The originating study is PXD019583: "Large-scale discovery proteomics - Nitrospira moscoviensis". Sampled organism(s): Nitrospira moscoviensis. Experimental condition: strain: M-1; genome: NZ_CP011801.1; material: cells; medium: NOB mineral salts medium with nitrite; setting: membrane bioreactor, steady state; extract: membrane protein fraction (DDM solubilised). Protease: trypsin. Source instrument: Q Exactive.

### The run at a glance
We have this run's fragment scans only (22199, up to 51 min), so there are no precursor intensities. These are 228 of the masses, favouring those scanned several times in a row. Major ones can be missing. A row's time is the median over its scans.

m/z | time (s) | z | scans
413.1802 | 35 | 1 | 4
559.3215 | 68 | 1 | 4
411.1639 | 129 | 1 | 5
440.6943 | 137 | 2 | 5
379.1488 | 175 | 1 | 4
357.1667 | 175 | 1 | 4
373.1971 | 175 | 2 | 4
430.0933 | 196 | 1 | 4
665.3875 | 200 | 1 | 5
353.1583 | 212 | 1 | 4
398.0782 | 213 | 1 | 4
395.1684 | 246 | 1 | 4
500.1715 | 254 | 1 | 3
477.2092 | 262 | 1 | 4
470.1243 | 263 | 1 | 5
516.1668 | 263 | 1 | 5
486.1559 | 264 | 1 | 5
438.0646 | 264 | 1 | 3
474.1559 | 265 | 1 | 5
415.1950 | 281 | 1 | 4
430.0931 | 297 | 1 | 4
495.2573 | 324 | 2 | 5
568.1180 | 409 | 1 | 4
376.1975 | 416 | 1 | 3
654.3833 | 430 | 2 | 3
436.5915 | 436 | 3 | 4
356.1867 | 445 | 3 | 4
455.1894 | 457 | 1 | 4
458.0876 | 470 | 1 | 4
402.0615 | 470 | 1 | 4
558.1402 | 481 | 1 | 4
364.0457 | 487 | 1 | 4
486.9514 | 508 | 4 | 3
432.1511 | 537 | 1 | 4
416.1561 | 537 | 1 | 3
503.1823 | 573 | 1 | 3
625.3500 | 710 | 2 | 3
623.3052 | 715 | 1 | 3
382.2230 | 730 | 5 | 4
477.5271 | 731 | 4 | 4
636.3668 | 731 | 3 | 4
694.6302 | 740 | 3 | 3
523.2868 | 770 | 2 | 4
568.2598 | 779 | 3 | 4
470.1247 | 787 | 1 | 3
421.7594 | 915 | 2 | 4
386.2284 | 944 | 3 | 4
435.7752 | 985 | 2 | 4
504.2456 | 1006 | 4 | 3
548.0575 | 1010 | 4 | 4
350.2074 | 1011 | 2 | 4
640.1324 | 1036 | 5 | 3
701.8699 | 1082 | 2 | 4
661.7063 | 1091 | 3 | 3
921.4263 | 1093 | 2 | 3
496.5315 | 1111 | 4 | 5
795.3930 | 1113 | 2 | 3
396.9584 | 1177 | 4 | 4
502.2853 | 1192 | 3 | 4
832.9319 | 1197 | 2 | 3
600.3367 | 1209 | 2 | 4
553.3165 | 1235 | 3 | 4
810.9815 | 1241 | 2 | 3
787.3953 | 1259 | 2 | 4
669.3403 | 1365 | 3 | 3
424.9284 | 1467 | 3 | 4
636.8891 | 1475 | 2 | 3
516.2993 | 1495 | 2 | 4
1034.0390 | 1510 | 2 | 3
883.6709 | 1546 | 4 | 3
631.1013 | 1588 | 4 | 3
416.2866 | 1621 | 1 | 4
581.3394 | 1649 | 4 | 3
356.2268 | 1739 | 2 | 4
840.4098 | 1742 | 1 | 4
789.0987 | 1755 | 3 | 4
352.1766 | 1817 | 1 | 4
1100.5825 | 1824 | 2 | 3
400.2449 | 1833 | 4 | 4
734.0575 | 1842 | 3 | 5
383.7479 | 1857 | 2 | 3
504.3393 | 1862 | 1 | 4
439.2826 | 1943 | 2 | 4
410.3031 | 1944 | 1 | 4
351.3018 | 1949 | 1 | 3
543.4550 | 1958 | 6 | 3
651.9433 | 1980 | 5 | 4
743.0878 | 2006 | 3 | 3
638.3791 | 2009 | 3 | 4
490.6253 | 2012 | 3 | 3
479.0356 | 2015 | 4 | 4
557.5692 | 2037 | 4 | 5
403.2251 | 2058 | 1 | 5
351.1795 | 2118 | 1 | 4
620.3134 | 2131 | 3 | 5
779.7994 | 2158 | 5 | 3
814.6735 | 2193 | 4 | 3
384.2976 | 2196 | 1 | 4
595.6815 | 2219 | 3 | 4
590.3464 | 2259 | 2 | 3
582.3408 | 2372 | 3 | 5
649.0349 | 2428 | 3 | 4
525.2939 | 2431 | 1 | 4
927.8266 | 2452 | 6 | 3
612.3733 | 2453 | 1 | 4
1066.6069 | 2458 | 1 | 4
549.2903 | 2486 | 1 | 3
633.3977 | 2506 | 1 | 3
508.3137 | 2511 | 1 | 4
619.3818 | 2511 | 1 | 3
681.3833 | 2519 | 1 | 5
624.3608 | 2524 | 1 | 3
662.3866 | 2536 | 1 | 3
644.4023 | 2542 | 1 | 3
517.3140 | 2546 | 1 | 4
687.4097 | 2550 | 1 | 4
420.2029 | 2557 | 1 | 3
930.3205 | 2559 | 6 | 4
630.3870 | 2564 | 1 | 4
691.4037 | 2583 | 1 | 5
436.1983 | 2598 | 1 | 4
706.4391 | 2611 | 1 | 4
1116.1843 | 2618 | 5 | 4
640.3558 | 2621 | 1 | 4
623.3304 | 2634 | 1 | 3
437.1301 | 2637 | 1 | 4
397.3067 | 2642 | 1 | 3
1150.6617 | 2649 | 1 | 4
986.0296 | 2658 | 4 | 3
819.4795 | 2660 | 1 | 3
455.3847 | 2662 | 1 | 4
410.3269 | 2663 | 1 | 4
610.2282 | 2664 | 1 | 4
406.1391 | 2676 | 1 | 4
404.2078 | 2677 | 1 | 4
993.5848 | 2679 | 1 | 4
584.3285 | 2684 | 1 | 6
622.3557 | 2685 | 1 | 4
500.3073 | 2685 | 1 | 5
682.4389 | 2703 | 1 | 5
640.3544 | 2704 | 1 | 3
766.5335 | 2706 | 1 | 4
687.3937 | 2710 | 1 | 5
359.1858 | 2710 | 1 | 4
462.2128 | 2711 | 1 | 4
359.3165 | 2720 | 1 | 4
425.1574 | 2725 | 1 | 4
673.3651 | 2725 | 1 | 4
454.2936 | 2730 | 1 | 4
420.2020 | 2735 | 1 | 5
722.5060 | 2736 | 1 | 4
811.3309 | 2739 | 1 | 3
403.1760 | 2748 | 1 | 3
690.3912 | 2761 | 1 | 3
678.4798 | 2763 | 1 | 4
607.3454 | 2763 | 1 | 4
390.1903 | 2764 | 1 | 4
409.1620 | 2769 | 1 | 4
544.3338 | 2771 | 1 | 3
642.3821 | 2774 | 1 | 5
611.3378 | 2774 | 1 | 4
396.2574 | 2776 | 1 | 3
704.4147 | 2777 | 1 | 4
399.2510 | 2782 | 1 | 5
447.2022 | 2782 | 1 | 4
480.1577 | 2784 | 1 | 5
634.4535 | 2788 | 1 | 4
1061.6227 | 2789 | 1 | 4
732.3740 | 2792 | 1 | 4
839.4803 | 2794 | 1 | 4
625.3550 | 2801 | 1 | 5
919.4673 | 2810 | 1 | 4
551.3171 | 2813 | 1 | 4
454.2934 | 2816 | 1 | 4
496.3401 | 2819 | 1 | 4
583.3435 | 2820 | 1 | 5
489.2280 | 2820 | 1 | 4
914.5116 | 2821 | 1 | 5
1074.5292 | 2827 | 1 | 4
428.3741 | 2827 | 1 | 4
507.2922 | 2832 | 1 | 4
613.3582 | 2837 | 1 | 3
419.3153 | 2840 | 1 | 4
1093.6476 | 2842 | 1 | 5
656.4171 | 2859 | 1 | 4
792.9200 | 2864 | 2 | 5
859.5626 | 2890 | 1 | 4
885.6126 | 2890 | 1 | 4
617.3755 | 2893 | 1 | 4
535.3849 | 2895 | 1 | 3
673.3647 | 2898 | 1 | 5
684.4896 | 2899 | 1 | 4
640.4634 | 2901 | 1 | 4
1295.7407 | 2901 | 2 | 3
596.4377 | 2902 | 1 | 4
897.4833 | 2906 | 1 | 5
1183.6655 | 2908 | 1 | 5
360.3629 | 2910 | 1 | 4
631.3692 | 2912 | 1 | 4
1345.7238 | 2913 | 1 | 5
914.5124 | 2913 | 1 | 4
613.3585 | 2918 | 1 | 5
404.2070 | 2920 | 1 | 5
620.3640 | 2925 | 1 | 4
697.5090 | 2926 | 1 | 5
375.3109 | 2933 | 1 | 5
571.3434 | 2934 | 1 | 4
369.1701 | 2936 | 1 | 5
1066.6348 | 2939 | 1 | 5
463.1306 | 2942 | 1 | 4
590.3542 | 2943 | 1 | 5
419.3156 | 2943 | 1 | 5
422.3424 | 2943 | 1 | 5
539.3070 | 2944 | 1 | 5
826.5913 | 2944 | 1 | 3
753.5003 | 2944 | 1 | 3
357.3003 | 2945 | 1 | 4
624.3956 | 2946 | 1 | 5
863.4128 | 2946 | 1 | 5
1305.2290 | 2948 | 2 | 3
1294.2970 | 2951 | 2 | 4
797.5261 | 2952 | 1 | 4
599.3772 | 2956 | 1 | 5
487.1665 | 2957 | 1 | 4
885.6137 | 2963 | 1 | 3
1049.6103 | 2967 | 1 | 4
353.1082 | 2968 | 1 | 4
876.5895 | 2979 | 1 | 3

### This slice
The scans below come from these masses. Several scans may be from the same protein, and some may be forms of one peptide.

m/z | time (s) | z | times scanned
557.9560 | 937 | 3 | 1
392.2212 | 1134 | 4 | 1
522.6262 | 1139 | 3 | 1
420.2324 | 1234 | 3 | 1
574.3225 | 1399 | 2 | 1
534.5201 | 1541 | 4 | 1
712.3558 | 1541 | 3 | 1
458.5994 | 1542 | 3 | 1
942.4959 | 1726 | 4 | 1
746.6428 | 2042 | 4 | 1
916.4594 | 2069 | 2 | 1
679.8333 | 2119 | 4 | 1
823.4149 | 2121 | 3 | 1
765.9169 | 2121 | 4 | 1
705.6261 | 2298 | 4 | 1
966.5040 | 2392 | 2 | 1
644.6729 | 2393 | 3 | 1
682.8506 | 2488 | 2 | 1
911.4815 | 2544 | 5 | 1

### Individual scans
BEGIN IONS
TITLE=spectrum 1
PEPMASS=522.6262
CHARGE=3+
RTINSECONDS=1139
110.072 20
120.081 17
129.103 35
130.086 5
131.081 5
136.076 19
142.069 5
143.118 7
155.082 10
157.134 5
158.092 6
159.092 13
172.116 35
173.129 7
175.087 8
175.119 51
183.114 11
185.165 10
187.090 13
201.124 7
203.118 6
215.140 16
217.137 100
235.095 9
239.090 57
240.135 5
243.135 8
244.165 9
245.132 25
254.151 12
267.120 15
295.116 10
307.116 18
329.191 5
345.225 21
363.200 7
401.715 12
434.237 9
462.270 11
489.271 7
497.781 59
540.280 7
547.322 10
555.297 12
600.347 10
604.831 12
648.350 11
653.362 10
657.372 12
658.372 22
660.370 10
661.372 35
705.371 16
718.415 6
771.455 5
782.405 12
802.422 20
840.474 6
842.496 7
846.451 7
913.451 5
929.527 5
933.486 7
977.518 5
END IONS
Sequences that fit:
#1 MILVDHQIRDAVR, probability 99%
Peak identities: 175.119 (y_1), 345.225 (y_3), 497.781 (y_8²⁺), 555.297 (y_9²⁺), 604.831 (y_10²⁺), 661.372 (y_11²⁺), 245.132 (b_2), 158.092 (y_1-NH3), 840.474 (y_7-NH3), 489.271 (y_8-NH3²⁺), 933.486 (b_8-NH3), 217.137 (a_2), 110.072 (Imm-H)

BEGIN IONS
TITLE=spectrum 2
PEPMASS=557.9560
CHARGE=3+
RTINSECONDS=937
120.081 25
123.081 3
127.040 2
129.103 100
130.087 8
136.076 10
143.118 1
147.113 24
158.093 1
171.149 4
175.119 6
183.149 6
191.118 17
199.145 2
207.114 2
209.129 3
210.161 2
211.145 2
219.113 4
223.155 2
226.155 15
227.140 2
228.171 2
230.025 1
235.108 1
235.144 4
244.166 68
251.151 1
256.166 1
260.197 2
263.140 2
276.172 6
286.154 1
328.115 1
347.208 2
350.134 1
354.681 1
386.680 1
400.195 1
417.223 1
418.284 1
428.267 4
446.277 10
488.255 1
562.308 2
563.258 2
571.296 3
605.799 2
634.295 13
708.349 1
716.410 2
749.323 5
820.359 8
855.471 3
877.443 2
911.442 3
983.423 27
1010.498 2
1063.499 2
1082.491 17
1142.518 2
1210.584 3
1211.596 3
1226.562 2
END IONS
Sequences that fit:
#1 AFKVYADAYRQDPK, probability 99%
Peak identities: 147.113 (y_1), 244.166 (y_2), 219.113 (b_2), 347.208 (b_3), 446.277 (b_4), 129.103 (y_1-H2O), 130.087 (y_1-NH3), 226.155 (y_2-H2O), 227.140 (y_2-NH3), 428.267 (b_4-H2O), 191.118 (a_2), 418.284 (a_4), 350.134 (internal YAD), 400.195 (internal RQD), 563.258 (internal YRQD), 120.081 (Imm-F), 136.076 (Imm-Y)

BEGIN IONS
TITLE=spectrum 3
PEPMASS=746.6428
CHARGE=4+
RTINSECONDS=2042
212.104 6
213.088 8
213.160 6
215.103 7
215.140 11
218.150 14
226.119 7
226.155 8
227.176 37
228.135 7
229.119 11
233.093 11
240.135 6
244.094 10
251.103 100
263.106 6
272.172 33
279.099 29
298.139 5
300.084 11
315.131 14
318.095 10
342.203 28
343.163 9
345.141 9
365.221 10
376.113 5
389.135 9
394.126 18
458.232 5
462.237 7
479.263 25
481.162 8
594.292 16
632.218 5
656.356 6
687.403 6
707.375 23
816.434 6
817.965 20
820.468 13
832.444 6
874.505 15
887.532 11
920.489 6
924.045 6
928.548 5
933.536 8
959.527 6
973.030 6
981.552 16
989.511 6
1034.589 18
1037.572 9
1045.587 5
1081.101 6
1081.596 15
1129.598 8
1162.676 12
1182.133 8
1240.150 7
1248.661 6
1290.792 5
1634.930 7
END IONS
Sequences that fit:
#1 LLDYDSDAQDVITQDKKTLLLDNFAK at M+1, probability 99%
Peak identities: 218.150 (y_2), 365.221 (y_3), 479.263 (y_4), 240.135 (y_4²⁺), 594.292 (y_5), 707.375 (y_6), 820.468 (y_7), 933.536 (y_8), 1034.589 (y_9), 1162.676 (y_10), 1290.792 (y_11), 1634.930 (y_14), 817.965 (y_14²⁺), 874.505 (y_15²⁺), 924.045 (y_16²⁺), 981.552 (y_17²⁺), 1045.587 (y_18²⁺), 1081.101 (y_19²⁺), 1182.133 (y_21²⁺), 227.176 (b_2), 342.203 (b_3), 462.237 (y_4-NH3), 973.030 (y_17-NH3²⁺), 1129.598 (b_20-H2O²⁺), 213.160 (internal VI), 215.103 (internal DV), 215.140 (internal IT), 229.119 (internal LD), 244.094 (internal QD), 251.103 (internal DY-CO), 279.099 (internal DY), 300.084 (internal DSD-H2O), 315.131 (internal DAQ), 318.095 (internal DSD), 343.163 (internal QDV), 345.141 (internal TQD), 389.135 (internal DSDA), 394.126 (internal DYD), 481.162 (internal DYDS), 1081.596 (y_19²⁺+i)

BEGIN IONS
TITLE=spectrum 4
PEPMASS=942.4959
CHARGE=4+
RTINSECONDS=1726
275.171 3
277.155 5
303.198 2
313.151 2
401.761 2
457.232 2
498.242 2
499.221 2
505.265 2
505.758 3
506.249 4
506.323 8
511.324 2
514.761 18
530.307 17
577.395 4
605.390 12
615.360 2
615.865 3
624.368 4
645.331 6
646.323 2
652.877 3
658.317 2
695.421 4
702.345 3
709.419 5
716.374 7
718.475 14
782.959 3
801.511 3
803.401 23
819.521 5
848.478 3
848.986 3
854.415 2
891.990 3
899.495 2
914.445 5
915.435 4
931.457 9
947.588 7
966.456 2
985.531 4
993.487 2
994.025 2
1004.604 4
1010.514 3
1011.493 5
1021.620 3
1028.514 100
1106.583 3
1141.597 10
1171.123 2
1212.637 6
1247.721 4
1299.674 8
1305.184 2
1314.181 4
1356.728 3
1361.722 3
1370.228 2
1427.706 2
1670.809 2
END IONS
Sequences that fit: none found

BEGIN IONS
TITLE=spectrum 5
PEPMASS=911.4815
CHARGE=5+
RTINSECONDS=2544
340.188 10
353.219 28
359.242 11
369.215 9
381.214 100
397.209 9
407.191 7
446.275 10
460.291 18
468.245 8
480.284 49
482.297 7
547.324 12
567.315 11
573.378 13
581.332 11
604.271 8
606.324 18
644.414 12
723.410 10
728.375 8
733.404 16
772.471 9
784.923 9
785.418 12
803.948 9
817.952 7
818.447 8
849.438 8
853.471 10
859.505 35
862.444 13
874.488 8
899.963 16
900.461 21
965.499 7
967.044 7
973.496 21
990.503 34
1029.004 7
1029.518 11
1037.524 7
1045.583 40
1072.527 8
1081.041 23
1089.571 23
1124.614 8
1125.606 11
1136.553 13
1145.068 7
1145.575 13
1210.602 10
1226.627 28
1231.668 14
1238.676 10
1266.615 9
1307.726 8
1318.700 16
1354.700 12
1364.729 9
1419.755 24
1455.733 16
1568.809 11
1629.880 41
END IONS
Sequences that fit:
#1 AIGPEILEDLVRLEGVNLAQMQSQFTELTQHVQEWTSLAR at M+3, probability 75%
#2 AIGPEILEDLVRLEGVN(+0.98)LAQMQSQFTELTQHVQEWTSLAR at M+2, probability 25%
Either deamidation, or the instrument picked a heavier isotope.
Peak identities (first sequence): 359.242 (y_3), 446.275 (y_4), 547.324 (y_5), 733.404 (y_6), 862.444 (y_7), 990.503 (y_8), 1089.571 (y_9), 1226.627 (y_10), 1354.700 (y_11), 1455.733 (y_12), 728.375 (y_12²⁺), 1568.809 (y_13), 784.923 (y_13²⁺), 849.438 (y_14²⁺), 899.963 (y_15²⁺), 973.496 (y_16²⁺), 1037.524 (y_17²⁺), 1081.041 (y_18²⁺), 1145.068 (y_19²⁺), 1210.602 (y_20²⁺), 468.245 (b_5), 581.332 (b_6), 1029.004 (y_17-NH3²⁺), 1136.553 (y_19-NH3²⁺), 340.188 (internal PEI), 397.209 (internal IGPE), 785.418 (y_13²⁺+i), 900.461 (y_15²⁺+i), 1145.575 (y_19²⁺+i)

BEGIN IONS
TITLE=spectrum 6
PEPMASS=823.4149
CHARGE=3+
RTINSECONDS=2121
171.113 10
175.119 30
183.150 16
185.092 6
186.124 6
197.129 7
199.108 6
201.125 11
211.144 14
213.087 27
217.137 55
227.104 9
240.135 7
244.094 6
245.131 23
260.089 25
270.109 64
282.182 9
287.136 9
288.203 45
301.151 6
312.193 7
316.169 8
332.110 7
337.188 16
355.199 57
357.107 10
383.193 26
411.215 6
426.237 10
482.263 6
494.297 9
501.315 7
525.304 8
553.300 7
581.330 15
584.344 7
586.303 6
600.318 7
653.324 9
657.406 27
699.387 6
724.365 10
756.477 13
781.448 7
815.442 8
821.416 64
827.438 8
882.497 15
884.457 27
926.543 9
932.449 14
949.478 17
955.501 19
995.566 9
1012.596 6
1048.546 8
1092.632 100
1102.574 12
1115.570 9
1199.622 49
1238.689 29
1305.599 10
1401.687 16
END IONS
Sequences that fit:
#1 DGKLGIENFSEDLVQPASYDLR at M+2, probability 99%
Peak identities: 175.119 (y_1), 288.203 (y_2), 653.324 (y_5), 724.365 (y_6), 821.416 (y_7), 411.215 (y_7²⁺), 949.478 (y_8), 1048.546 (y_9), 301.151 (b_3), 584.344 (b_6), 1305.599 (b_12), 932.449 (y_8-NH3), 199.108 (b_4-NH3²⁺), 332.110 (internal SED)

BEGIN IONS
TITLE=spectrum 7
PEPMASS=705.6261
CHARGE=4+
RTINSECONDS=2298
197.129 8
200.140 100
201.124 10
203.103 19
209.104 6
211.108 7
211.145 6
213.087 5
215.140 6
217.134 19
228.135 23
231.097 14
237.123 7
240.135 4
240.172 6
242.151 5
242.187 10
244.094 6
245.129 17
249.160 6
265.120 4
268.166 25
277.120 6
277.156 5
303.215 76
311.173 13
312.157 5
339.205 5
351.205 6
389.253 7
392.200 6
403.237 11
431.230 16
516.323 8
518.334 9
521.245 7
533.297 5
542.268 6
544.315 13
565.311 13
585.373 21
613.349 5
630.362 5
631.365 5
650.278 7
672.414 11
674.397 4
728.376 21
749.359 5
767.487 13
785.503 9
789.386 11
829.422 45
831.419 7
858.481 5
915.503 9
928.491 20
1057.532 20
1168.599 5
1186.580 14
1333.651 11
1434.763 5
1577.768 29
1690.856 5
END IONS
Sequences that fit:
#1 NLTEPGLYLKIPFFEEVTYFDKR, probability 99%
Peak identities: 303.215 (y_2), 565.311 (y_4), 728.376 (y_5), 829.422 (y_6), 928.491 (y_7), 1057.532 (y_8), 1186.580 (y_9), 1333.651 (y_10), 1577.768 (y_12), 789.386 (y_12²⁺), 1690.856 (y_13), 228.135 (b_2), 211.108 (b_2-NH3), 311.173 (b_3-H2O), 312.157 (b_3-NH3), 613.349 (b_11-NH3²⁺), 200.140 (a_2), 197.129 (internal LT-H2O), 201.124 (internal VT), 203.103 (internal TE-CO), 211.145 (internal IP), 213.087 (internal TE-H2O), 215.140 (internal LT), 217.134 (internal PF-CO), 231.097 (internal TE), 237.123 (internal TY-CO), 242.187 (internal LK), 245.129 (internal PF), 249.160 (internal LY-CO), 265.120 (internal TY), 268.166 (internal PGL), 277.120 (internal FE), 277.156 (internal LY), 392.200 (internal PFF), 431.230 (internal PGLY), 518.334 (internal LYLK), 544.315 (internal PGLYL), 672.414 (internal PGLYLK)

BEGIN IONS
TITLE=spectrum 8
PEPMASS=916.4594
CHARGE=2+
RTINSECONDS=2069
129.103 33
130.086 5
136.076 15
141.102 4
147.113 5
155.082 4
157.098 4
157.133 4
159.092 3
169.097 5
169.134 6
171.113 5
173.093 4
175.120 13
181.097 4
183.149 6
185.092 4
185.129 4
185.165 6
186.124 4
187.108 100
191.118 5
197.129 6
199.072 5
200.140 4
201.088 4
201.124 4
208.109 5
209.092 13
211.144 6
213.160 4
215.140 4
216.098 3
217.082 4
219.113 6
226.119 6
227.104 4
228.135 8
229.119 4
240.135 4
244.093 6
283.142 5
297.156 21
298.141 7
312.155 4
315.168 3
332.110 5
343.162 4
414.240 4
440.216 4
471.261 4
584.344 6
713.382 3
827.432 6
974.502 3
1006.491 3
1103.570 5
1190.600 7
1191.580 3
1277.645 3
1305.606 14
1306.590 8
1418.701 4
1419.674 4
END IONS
Sequences that fit:
#1 DGKLGIENFSEDLVQPA, probability 99%
Peak identities: 187.108 (y_2), 315.168 (y_3), 414.240 (b_4), 471.261 (b_5), 584.344 (b_6), 713.382 (b_7), 827.432 (b_8), 974.502 (b_9), 1305.606 (b_12), 1418.701 (b_13), 169.097 (y_2-H2O), 297.156 (y_3-H2O), 298.141 (y_3-NH3), 283.142 (b_3-H2O), 332.110 (internal SED)

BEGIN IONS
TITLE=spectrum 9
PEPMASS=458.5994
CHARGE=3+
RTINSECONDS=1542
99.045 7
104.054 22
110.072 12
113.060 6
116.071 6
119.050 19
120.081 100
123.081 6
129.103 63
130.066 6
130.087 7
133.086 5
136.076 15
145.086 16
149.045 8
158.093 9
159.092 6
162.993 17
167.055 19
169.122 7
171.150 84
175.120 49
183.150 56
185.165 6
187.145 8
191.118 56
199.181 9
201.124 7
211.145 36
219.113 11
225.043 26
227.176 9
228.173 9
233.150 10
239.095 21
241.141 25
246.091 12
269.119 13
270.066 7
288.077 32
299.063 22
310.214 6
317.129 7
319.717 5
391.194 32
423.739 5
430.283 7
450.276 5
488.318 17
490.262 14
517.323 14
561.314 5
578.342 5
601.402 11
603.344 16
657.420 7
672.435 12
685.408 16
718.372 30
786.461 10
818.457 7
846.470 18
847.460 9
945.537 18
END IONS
Sequences that fit:
#1 AFPIVKDLVTDR, probability 99%
Peak identities: 175.120 (y_1), 391.194 (y_3), 490.262 (y_4), 603.344 (y_5), 718.372 (y_6), 846.470 (y_7), 423.739 (y_7²⁺), 945.537 (y_8), 578.342 (y_10²⁺), 219.113 (b_2), 158.093 (y_1-NH3), 191.118 (a_2), 310.214 (internal PIV), 120.081 (Imm-F)

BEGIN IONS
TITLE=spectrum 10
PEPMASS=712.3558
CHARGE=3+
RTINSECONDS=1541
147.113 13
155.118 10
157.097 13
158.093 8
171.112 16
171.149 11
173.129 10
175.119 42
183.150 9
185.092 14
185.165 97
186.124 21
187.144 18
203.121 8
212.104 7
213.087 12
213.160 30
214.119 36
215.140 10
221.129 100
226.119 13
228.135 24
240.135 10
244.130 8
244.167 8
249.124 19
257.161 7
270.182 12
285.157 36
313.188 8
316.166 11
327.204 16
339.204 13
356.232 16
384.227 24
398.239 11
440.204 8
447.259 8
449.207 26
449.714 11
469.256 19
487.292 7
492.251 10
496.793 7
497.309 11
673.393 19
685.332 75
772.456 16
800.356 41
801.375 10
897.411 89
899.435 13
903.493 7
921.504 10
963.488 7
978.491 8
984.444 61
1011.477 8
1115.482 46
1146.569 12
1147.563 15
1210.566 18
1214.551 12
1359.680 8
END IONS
Sequences that fit:
#1 TFKDKSTLVMSPDSEFFR, probability 99%
Peak identities: 175.119 (y_1), 469.256 (y_3), 685.332 (y_5), 800.356 (y_6), 897.411 (y_7), 449.207 (y_7²⁺), 984.444 (y_8), 1115.482 (y_9), 1214.551 (y_10), 249.124 (b_2), 492.251 (b_4), 921.504 (b_8), 158.093 (y_1-NH3), 440.204 (y_7-H2O²⁺), 903.493 (b_8-H2O), 221.129 (a_2), 157.097 (internal SP-CO), 185.092 (internal SP), 187.144 (internal TL-CO), 213.087 (internal PD), 215.140 (internal TL), 244.130 (internal KD)
Apparently also in the isolation window: IVGGVAVINVGAATETEM(+15.99)KEK (3+), giving 147.113 (y_1), 213.160 (b_2), 270.182 (b_3), 327.204 (b_4), 497.309 (b_6), 1210.566 (y_11)

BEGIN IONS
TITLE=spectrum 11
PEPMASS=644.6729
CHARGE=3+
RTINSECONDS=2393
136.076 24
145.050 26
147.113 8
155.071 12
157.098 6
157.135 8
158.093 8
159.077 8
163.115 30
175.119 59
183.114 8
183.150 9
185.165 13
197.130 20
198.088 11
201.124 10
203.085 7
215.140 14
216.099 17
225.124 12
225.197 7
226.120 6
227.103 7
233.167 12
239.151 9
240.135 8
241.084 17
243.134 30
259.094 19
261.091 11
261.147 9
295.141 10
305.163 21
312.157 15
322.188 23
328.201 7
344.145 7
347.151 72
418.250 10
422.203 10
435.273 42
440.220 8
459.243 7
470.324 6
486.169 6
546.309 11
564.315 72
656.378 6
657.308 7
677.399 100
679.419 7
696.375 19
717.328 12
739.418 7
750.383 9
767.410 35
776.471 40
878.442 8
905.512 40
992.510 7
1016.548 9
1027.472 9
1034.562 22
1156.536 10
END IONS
Sequences that fit:
#1 (-17.03)-QISQKQAMEEVLELFR, probability 99%
Peak identities: 175.119 (y_1), 322.188 (y_2), 435.273 (y_3), 564.315 (y_4), 677.399 (y_5), 776.471 (y_6), 905.512 (y_7), 1034.562 (y_8), 225.124 (b_2), 312.157 (b_3), 440.220 (b_4), 696.375 (b_6), 767.410 (b_7), 1156.536 (b_10), 158.093 (y_1-NH3), 305.163 (y_2-NH3), 418.250 (y_3-NH3), 546.309 (y_4-H2O), 1016.548 (y_8-H2O), 422.203 (b_4-H2O), 750.383 (b_7-NH3), 197.130 (a_2), 739.418 (a_7), 183.114 (internal IS-H2O), 198.088 (internal SQ-H2O), 201.124 (internal IS), 203.085 (internal AM), 215.140 (internal LE-CO), 216.099 (internal SQ), 241.084 (internal EE-H2O), 243.134 (internal LE), 259.094 (internal EE), 261.091 (internal ME), 328.201 (internal KQA), 459.243 (internal KQAM)

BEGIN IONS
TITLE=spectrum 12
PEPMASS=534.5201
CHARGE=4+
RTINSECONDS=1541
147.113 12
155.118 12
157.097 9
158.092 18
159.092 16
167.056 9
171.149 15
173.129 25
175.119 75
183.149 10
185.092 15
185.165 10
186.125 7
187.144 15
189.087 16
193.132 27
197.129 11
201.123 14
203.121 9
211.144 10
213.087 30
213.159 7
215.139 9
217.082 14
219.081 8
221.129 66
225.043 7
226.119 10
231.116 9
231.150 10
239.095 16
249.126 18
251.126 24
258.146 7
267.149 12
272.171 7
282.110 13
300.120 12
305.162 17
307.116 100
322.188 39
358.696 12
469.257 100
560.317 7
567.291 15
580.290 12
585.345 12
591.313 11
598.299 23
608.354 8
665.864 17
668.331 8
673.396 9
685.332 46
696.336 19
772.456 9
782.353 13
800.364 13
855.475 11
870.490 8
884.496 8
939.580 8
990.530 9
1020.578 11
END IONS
The same neutral mass as scan 10, at another charge and at about the same time. Shared peaks include that scan's b_2, y_1, y_3, y_5 and y_6.
Sequences that fit:
#1 TFKDKSTLVMSPDSEFFR, probability 90%
Peak identities: 175.119 (y_1), 322.188 (y_2), 469.257 (y_3), 598.299 (y_4), 685.332 (y_5), 800.364 (y_6), 249.126 (b_2), 1020.578 (b_9), 158.092 (y_1-NH3), 305.162 (y_2-NH3), 580.290 (y_4-H2O), 782.353 (y_6-H2O), 231.116 (b_2-H2O), 221.129 (a_2), 282.110 (internal SPD-H2O), 300.120 (internal SPD)

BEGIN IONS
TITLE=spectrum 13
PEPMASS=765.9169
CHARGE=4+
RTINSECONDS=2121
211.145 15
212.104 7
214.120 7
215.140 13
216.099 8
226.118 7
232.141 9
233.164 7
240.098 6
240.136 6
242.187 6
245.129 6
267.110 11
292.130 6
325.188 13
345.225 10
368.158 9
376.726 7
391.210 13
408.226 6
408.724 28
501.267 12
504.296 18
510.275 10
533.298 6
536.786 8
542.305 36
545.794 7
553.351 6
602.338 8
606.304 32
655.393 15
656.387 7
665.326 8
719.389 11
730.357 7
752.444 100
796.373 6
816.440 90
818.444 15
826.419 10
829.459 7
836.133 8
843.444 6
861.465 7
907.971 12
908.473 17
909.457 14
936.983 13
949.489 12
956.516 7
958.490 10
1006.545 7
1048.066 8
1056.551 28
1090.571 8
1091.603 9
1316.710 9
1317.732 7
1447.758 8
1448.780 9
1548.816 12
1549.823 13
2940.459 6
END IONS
Sequences that fit:
#1 AYRIPPYGTALLMTHETLTIPINM(+15.99)IGR at M+2, probability 99%
Peak identities: 232.141 (y_2), 345.225 (y_3), 606.304 (y_5), 719.389 (y_6), 816.440 (y_7), 408.724 (y_7²⁺), 391.210 (b_3), 504.296 (b_4), 861.465 (b_7), 510.275 (b_9²⁺), 1090.571 (b_10), 545.794 (b_10²⁺), 602.338 (b_11²⁺), 1447.758 (b_13), 1548.816 (b_14), 843.444 (b_15²⁺), 907.971 (b_16²⁺), 958.490 (b_17²⁺), 818.444 (b_22³⁺), 542.305 (y_5-CH4SO), 655.393 (y_6-CH4SO), 752.444 (y_7-CH4SO), 376.726 (y_7-CH4SO²⁺), 501.267 (b_9-H2O²⁺), 536.786 (b_10-H2O²⁺), 949.489 (b_17-H2O²⁺), 1056.551 (b_19-H2O²⁺), 211.145 (internal IP), 215.140 (internal TL), 267.110 (internal HE), 325.188 (internal PIN), 368.158 (internal THE), 908.473 (b_16²⁺+i), 1549.823 (b_14+i)

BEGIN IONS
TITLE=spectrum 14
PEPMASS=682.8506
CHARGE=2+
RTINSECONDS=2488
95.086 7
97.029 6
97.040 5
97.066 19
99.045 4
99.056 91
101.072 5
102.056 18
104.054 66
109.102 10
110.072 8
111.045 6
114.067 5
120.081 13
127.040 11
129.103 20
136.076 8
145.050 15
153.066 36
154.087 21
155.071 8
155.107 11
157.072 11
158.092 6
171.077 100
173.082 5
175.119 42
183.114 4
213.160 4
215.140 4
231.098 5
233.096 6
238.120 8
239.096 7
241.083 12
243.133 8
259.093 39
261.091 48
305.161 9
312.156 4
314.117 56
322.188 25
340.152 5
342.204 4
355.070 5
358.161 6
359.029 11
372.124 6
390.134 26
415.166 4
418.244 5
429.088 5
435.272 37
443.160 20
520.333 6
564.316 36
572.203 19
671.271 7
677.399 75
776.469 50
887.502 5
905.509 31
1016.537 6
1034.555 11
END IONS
Against scan 11, the neutral mass is about 567.31 Da lighter. Recurring here: scan 11's y_1, y_2, y_3, y_4, y_5, y_6, y_7 and y_8.
Sequences that fit:
#1 QAMEEVLELFR, probability 99%
Peak identities: 175.119 (y_1), 322.188 (y_2), 435.272 (y_3), 564.316 (y_4), 677.399 (y_5), 776.469 (y_6), 905.509 (y_7), 1034.555 (y_8), 158.092 (y_1-NH3), 305.161 (y_2-NH3), 418.244 (y_3-NH3), 887.502 (y_7-H2O), 1016.537 (y_8-H2O), 314.117 (b_3-NH3), 443.160 (b_4-NH3), 572.203 (b_5-NH3), 671.271 (b_6-NH3), 101.072 (a_1), 213.160 (internal VL), 215.140 (internal LE-CO), 231.098 (internal EE-CO), 233.096 (internal ME-CO), 241.083 (internal EE-H2O), 243.133 (internal LE), 259.093 (internal EE), 261.091 (internal ME), 340.152 (internal EEV-H2O), 342.204 (internal EVL), 358.161 (internal EEV), 372.124 (internal MEE-H2O), 390.134 (internal MEE), 102.056 (Imm-E), 104.054 (Imm-M), 120.081 (Imm-F)

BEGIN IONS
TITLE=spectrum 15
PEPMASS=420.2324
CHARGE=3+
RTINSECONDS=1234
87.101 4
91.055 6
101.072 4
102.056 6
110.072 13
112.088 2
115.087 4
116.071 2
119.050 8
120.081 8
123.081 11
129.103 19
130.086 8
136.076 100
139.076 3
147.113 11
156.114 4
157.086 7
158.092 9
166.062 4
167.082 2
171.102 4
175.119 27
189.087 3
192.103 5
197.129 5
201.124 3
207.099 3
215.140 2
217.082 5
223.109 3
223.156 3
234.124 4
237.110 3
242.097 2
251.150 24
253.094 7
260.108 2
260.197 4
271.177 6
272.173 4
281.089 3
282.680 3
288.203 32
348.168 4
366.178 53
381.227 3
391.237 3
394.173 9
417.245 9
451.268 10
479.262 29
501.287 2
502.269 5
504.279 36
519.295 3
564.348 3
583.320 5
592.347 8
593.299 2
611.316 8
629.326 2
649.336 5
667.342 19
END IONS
Sequences that fit:
#1 LHDIIYSELR, probability 99%
Peak identities: 175.119 (y_1), 288.203 (y_2), 417.245 (y_3), 504.279 (y_4), 667.342 (y_5), 251.150 (b_2), 366.178 (b_3), 479.262 (b_4), 592.347 (b_5), 158.092 (y_1-NH3), 271.177 (y_2-NH3), 649.336 (y_5-H2O), 348.168 (b_3-H2O), 223.156 (a_2), 451.268 (a_4), 564.348 (a_5), 189.087 (internal SE-CO), 217.082 (internal SE), 253.094 (internal HD), 102.056 (Imm-E), 110.072 (Imm-H), 112.088 (Imm-R-NH3), 136.076 (Imm-Y)

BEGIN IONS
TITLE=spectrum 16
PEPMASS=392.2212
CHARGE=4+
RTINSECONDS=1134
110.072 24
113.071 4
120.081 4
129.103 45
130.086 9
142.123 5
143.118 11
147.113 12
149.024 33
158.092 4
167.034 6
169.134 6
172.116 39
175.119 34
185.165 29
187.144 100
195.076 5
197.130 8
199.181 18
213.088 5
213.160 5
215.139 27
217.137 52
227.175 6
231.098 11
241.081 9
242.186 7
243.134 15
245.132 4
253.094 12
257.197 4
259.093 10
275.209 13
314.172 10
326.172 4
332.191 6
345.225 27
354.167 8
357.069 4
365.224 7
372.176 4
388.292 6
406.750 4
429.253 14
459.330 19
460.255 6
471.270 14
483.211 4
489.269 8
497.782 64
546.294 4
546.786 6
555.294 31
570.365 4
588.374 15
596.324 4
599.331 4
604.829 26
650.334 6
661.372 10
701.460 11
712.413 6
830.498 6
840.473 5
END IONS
Same neutral mass as scan 1, at another charge and at about the same time. The peaks in common include scan 1's b_2, y_1, y_3, y_8²⁺, y_9²⁺, y_10²⁺ and y_11²⁺.
Sequences that fit:
#1 MILVDHQIRDAVR, probability 99%
Peak identities: 175.119 (y_1), 345.225 (y_3), 460.255 (y_4), 365.224 (y_6²⁺), 429.253 (y_7²⁺), 497.782 (y_8²⁺), 332.191 (y_8³⁺), 555.294 (y_9²⁺), 604.829 (y_10²⁺), 661.372 (y_11²⁺), 245.132 (b_2), 158.092 (y_1-NH3), 599.331 (y_5-NH3), 712.413 (y_6-NH3), 840.473 (y_7-NH3), 489.269 (y_8-NH3²⁺), 546.294 (y_9-H2O²⁺), 546.786 (y_9-NH3²⁺), 217.137 (a_2), 110.072 (Imm-H)
Apparently also in the isolation window: TLEELEALKK (3+), giving 147.113 (y_1), 215.139 (b_2), 275.209 (y_2), 388.292 (y_3), 459.330 (y_4), 588.374 (y_5), 701.460 (y_6), 830.498 (y_7)

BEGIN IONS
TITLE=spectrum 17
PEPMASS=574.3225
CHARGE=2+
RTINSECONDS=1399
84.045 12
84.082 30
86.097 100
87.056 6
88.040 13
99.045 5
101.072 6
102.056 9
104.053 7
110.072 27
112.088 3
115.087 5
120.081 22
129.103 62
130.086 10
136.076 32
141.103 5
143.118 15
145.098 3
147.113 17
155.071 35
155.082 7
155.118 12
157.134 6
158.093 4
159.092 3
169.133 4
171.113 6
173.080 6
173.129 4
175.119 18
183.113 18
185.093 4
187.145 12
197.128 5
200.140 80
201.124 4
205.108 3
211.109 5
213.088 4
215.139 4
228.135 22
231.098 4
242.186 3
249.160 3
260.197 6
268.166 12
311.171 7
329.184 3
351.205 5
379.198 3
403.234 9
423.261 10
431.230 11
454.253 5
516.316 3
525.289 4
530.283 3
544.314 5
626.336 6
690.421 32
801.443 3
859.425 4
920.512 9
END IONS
Sequences that fit:
#1 NLTEPGLYLK, probability 99%
Peak identities: 147.113 (y_1), 260.197 (y_2), 423.261 (y_3), 690.421 (y_6), 920.512 (y_8), 228.135 (b_2), 329.184 (b_3), 129.103 (y_1-H2O), 130.086 (y_1-NH3), 242.186 (y_2-H2O), 211.109 (b_2-NH3), 311.171 (b_3-H2O), 87.056 (a_1), 200.140 (a_2), 143.118 (internal GL-CO), 155.082 (internal PG), 171.113 (internal GL), 187.145 (internal LT-CO), 197.128 (internal LT-H2O), 213.088 (internal TE-H2O), 215.139 (internal LT), 231.098 (internal TE), 268.166 (internal PGL), 431.230 (internal PGLY), 544.314 (internal PGLYL), 84.045 (Imm-E-H2O), 84.082 (Imm-K-NH3), 86.097 (Imm-L/I), 102.056 (Imm-E), 136.076 (Imm-Y)

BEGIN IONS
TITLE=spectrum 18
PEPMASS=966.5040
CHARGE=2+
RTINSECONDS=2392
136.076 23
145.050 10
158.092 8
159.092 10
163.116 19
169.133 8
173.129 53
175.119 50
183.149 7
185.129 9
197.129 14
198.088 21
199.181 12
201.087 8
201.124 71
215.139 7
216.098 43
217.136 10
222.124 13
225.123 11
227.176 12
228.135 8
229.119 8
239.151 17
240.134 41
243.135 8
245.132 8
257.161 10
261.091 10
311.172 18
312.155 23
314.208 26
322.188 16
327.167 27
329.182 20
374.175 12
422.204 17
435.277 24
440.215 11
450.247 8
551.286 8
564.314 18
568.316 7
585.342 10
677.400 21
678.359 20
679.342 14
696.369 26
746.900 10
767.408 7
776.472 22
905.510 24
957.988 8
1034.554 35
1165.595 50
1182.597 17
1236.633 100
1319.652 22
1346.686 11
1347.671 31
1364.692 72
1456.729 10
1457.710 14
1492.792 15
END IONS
Same neutral mass as scan 11, in a different charge state and at about the same time. The peaks in common include scan 11's y_1, y_2, y_3, y_4, y_5, y_6, y_7 and y_8.
Sequences that fit:
#1 (-17.03)-QISQKQAMEEVLELFR, probability 99%
Peak identities: 175.119 (y_1), 322.188 (y_2), 435.277 (y_3), 564.314 (y_4), 677.400 (y_5), 776.472 (y_6), 905.510 (y_7), 1034.554 (y_8), 1165.595 (y_9), 1236.633 (y_10), 1364.692 (y_11), 1492.792 (y_12), 746.900 (y_12²⁺), 225.123 (b_2), 312.155 (b_3), 440.215 (b_4), 568.316 (b_5), 696.369 (b_6), 767.408 (b_7), 158.092 (y_1-NH3), 1346.686 (y_11-H2O), 1347.671 (y_11-NH3), 422.204 (b_4-H2O), 551.286 (b_5-NH3), 678.359 (b_6-H2O), 679.342 (b_6-NH3), 197.129 (a_2), 957.988 (p-NH3²⁺), 173.129 (internal IS-CO), 198.088 (internal SQ-H2O), 201.124 (internal IS), 215.139 (internal LE-CO), 216.098 (internal SQ), 229.119 (internal EV), 243.135 (internal LE), 257.161 (internal QK), 261.091 (internal ME), 311.172 (internal ISQ-H2O), 329.182 (internal ISQ)

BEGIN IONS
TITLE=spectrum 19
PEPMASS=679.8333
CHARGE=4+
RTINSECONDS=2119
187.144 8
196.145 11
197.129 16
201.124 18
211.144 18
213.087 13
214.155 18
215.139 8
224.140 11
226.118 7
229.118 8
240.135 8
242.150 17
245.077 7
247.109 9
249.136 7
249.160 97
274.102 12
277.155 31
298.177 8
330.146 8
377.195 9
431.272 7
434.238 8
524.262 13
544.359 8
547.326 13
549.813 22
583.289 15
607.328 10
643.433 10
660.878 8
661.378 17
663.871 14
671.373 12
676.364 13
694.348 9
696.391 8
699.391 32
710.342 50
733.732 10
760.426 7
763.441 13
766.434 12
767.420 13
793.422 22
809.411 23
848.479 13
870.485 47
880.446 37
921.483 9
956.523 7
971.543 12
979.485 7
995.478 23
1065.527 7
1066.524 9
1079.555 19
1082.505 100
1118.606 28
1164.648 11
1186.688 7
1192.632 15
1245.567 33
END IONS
Sequences that fit: not identified

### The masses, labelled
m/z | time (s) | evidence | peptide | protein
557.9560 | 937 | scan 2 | AFKVYADAYRQDPK | hflC
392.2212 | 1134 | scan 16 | MILVDHQIRDAVR | Putative dCTP deaminase (A0A0K2GHR9)
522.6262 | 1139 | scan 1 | MILVDHQIRDAVR | Putative dCTP deaminase (A0A0K2GHR9)
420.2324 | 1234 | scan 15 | LHDIIYSELR | hflC
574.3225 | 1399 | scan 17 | NLTEPGLYLK | hflC
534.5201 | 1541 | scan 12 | TFKDKSTLVMSPDSEFFR | hflC
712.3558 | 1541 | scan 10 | TFKDKSTLVMSPDSEFFR | hflC
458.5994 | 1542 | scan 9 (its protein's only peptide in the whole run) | AFPIVKDLVTDR | sdhB (rests on one peptide)
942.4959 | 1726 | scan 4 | no label | -
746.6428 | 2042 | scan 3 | LLDYDSDAQDVITQDKKTLLLDNFAK at M+1 | hflC
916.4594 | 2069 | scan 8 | DGKLGIENFSEDLVQPA | Putative dCTP deaminase (A0A0K2GHR9)
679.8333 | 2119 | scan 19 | no label | -
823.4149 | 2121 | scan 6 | DGKLGIENFSEDLVQPASYDLR at M+2 | Putative dCTP deaminase (A0A0K2GHR9)
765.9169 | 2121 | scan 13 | AYRIPPYGTALLMTHETLTIPINM(+15.99)IGR at M+2 | Putative dCTP deaminase (A0A0K2GHR9)
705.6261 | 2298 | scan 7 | NLTEPGLYLKIPFFEEVTYFDKR | hflC
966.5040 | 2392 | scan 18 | (-17.03)-QISQKQAMEEVLELFR | Putative dCTP deaminase (A0A0K2GHR9)
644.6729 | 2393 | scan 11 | (-17.03)-QISQKQAMEEVLELFR | Putative dCTP deaminase (A0A0K2GHR9)
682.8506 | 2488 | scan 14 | QAMEEVLELFR | Putative dCTP deaminase (A0A0K2GHR9)
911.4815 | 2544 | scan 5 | AIGPEILEDLVRLEGVNLAQMQSQFTELTQHVQEWTSLAR at M+3 (uncertain) | Putative dCTP deaminase (A0A0K2GHR9)

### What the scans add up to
- Scans 1, 5, 6, 8, 11, 13, 14, 16 and 18: 7 peptides of Putative dCTP deaminase (NITMOv2_3786, A0A0K2GHR9). These scans cover residues 1-35, 60-86, 159-198 and 234-249 of its 304 residues.
- Scans 2, 3, 7, 10, 12, 15 and 17: 6 peptides of Protein HflC (hflC, A0A0K2GHW4). These scans cover residues 45-93, 116-125, 237-250 and 264-281 of its 286 residues.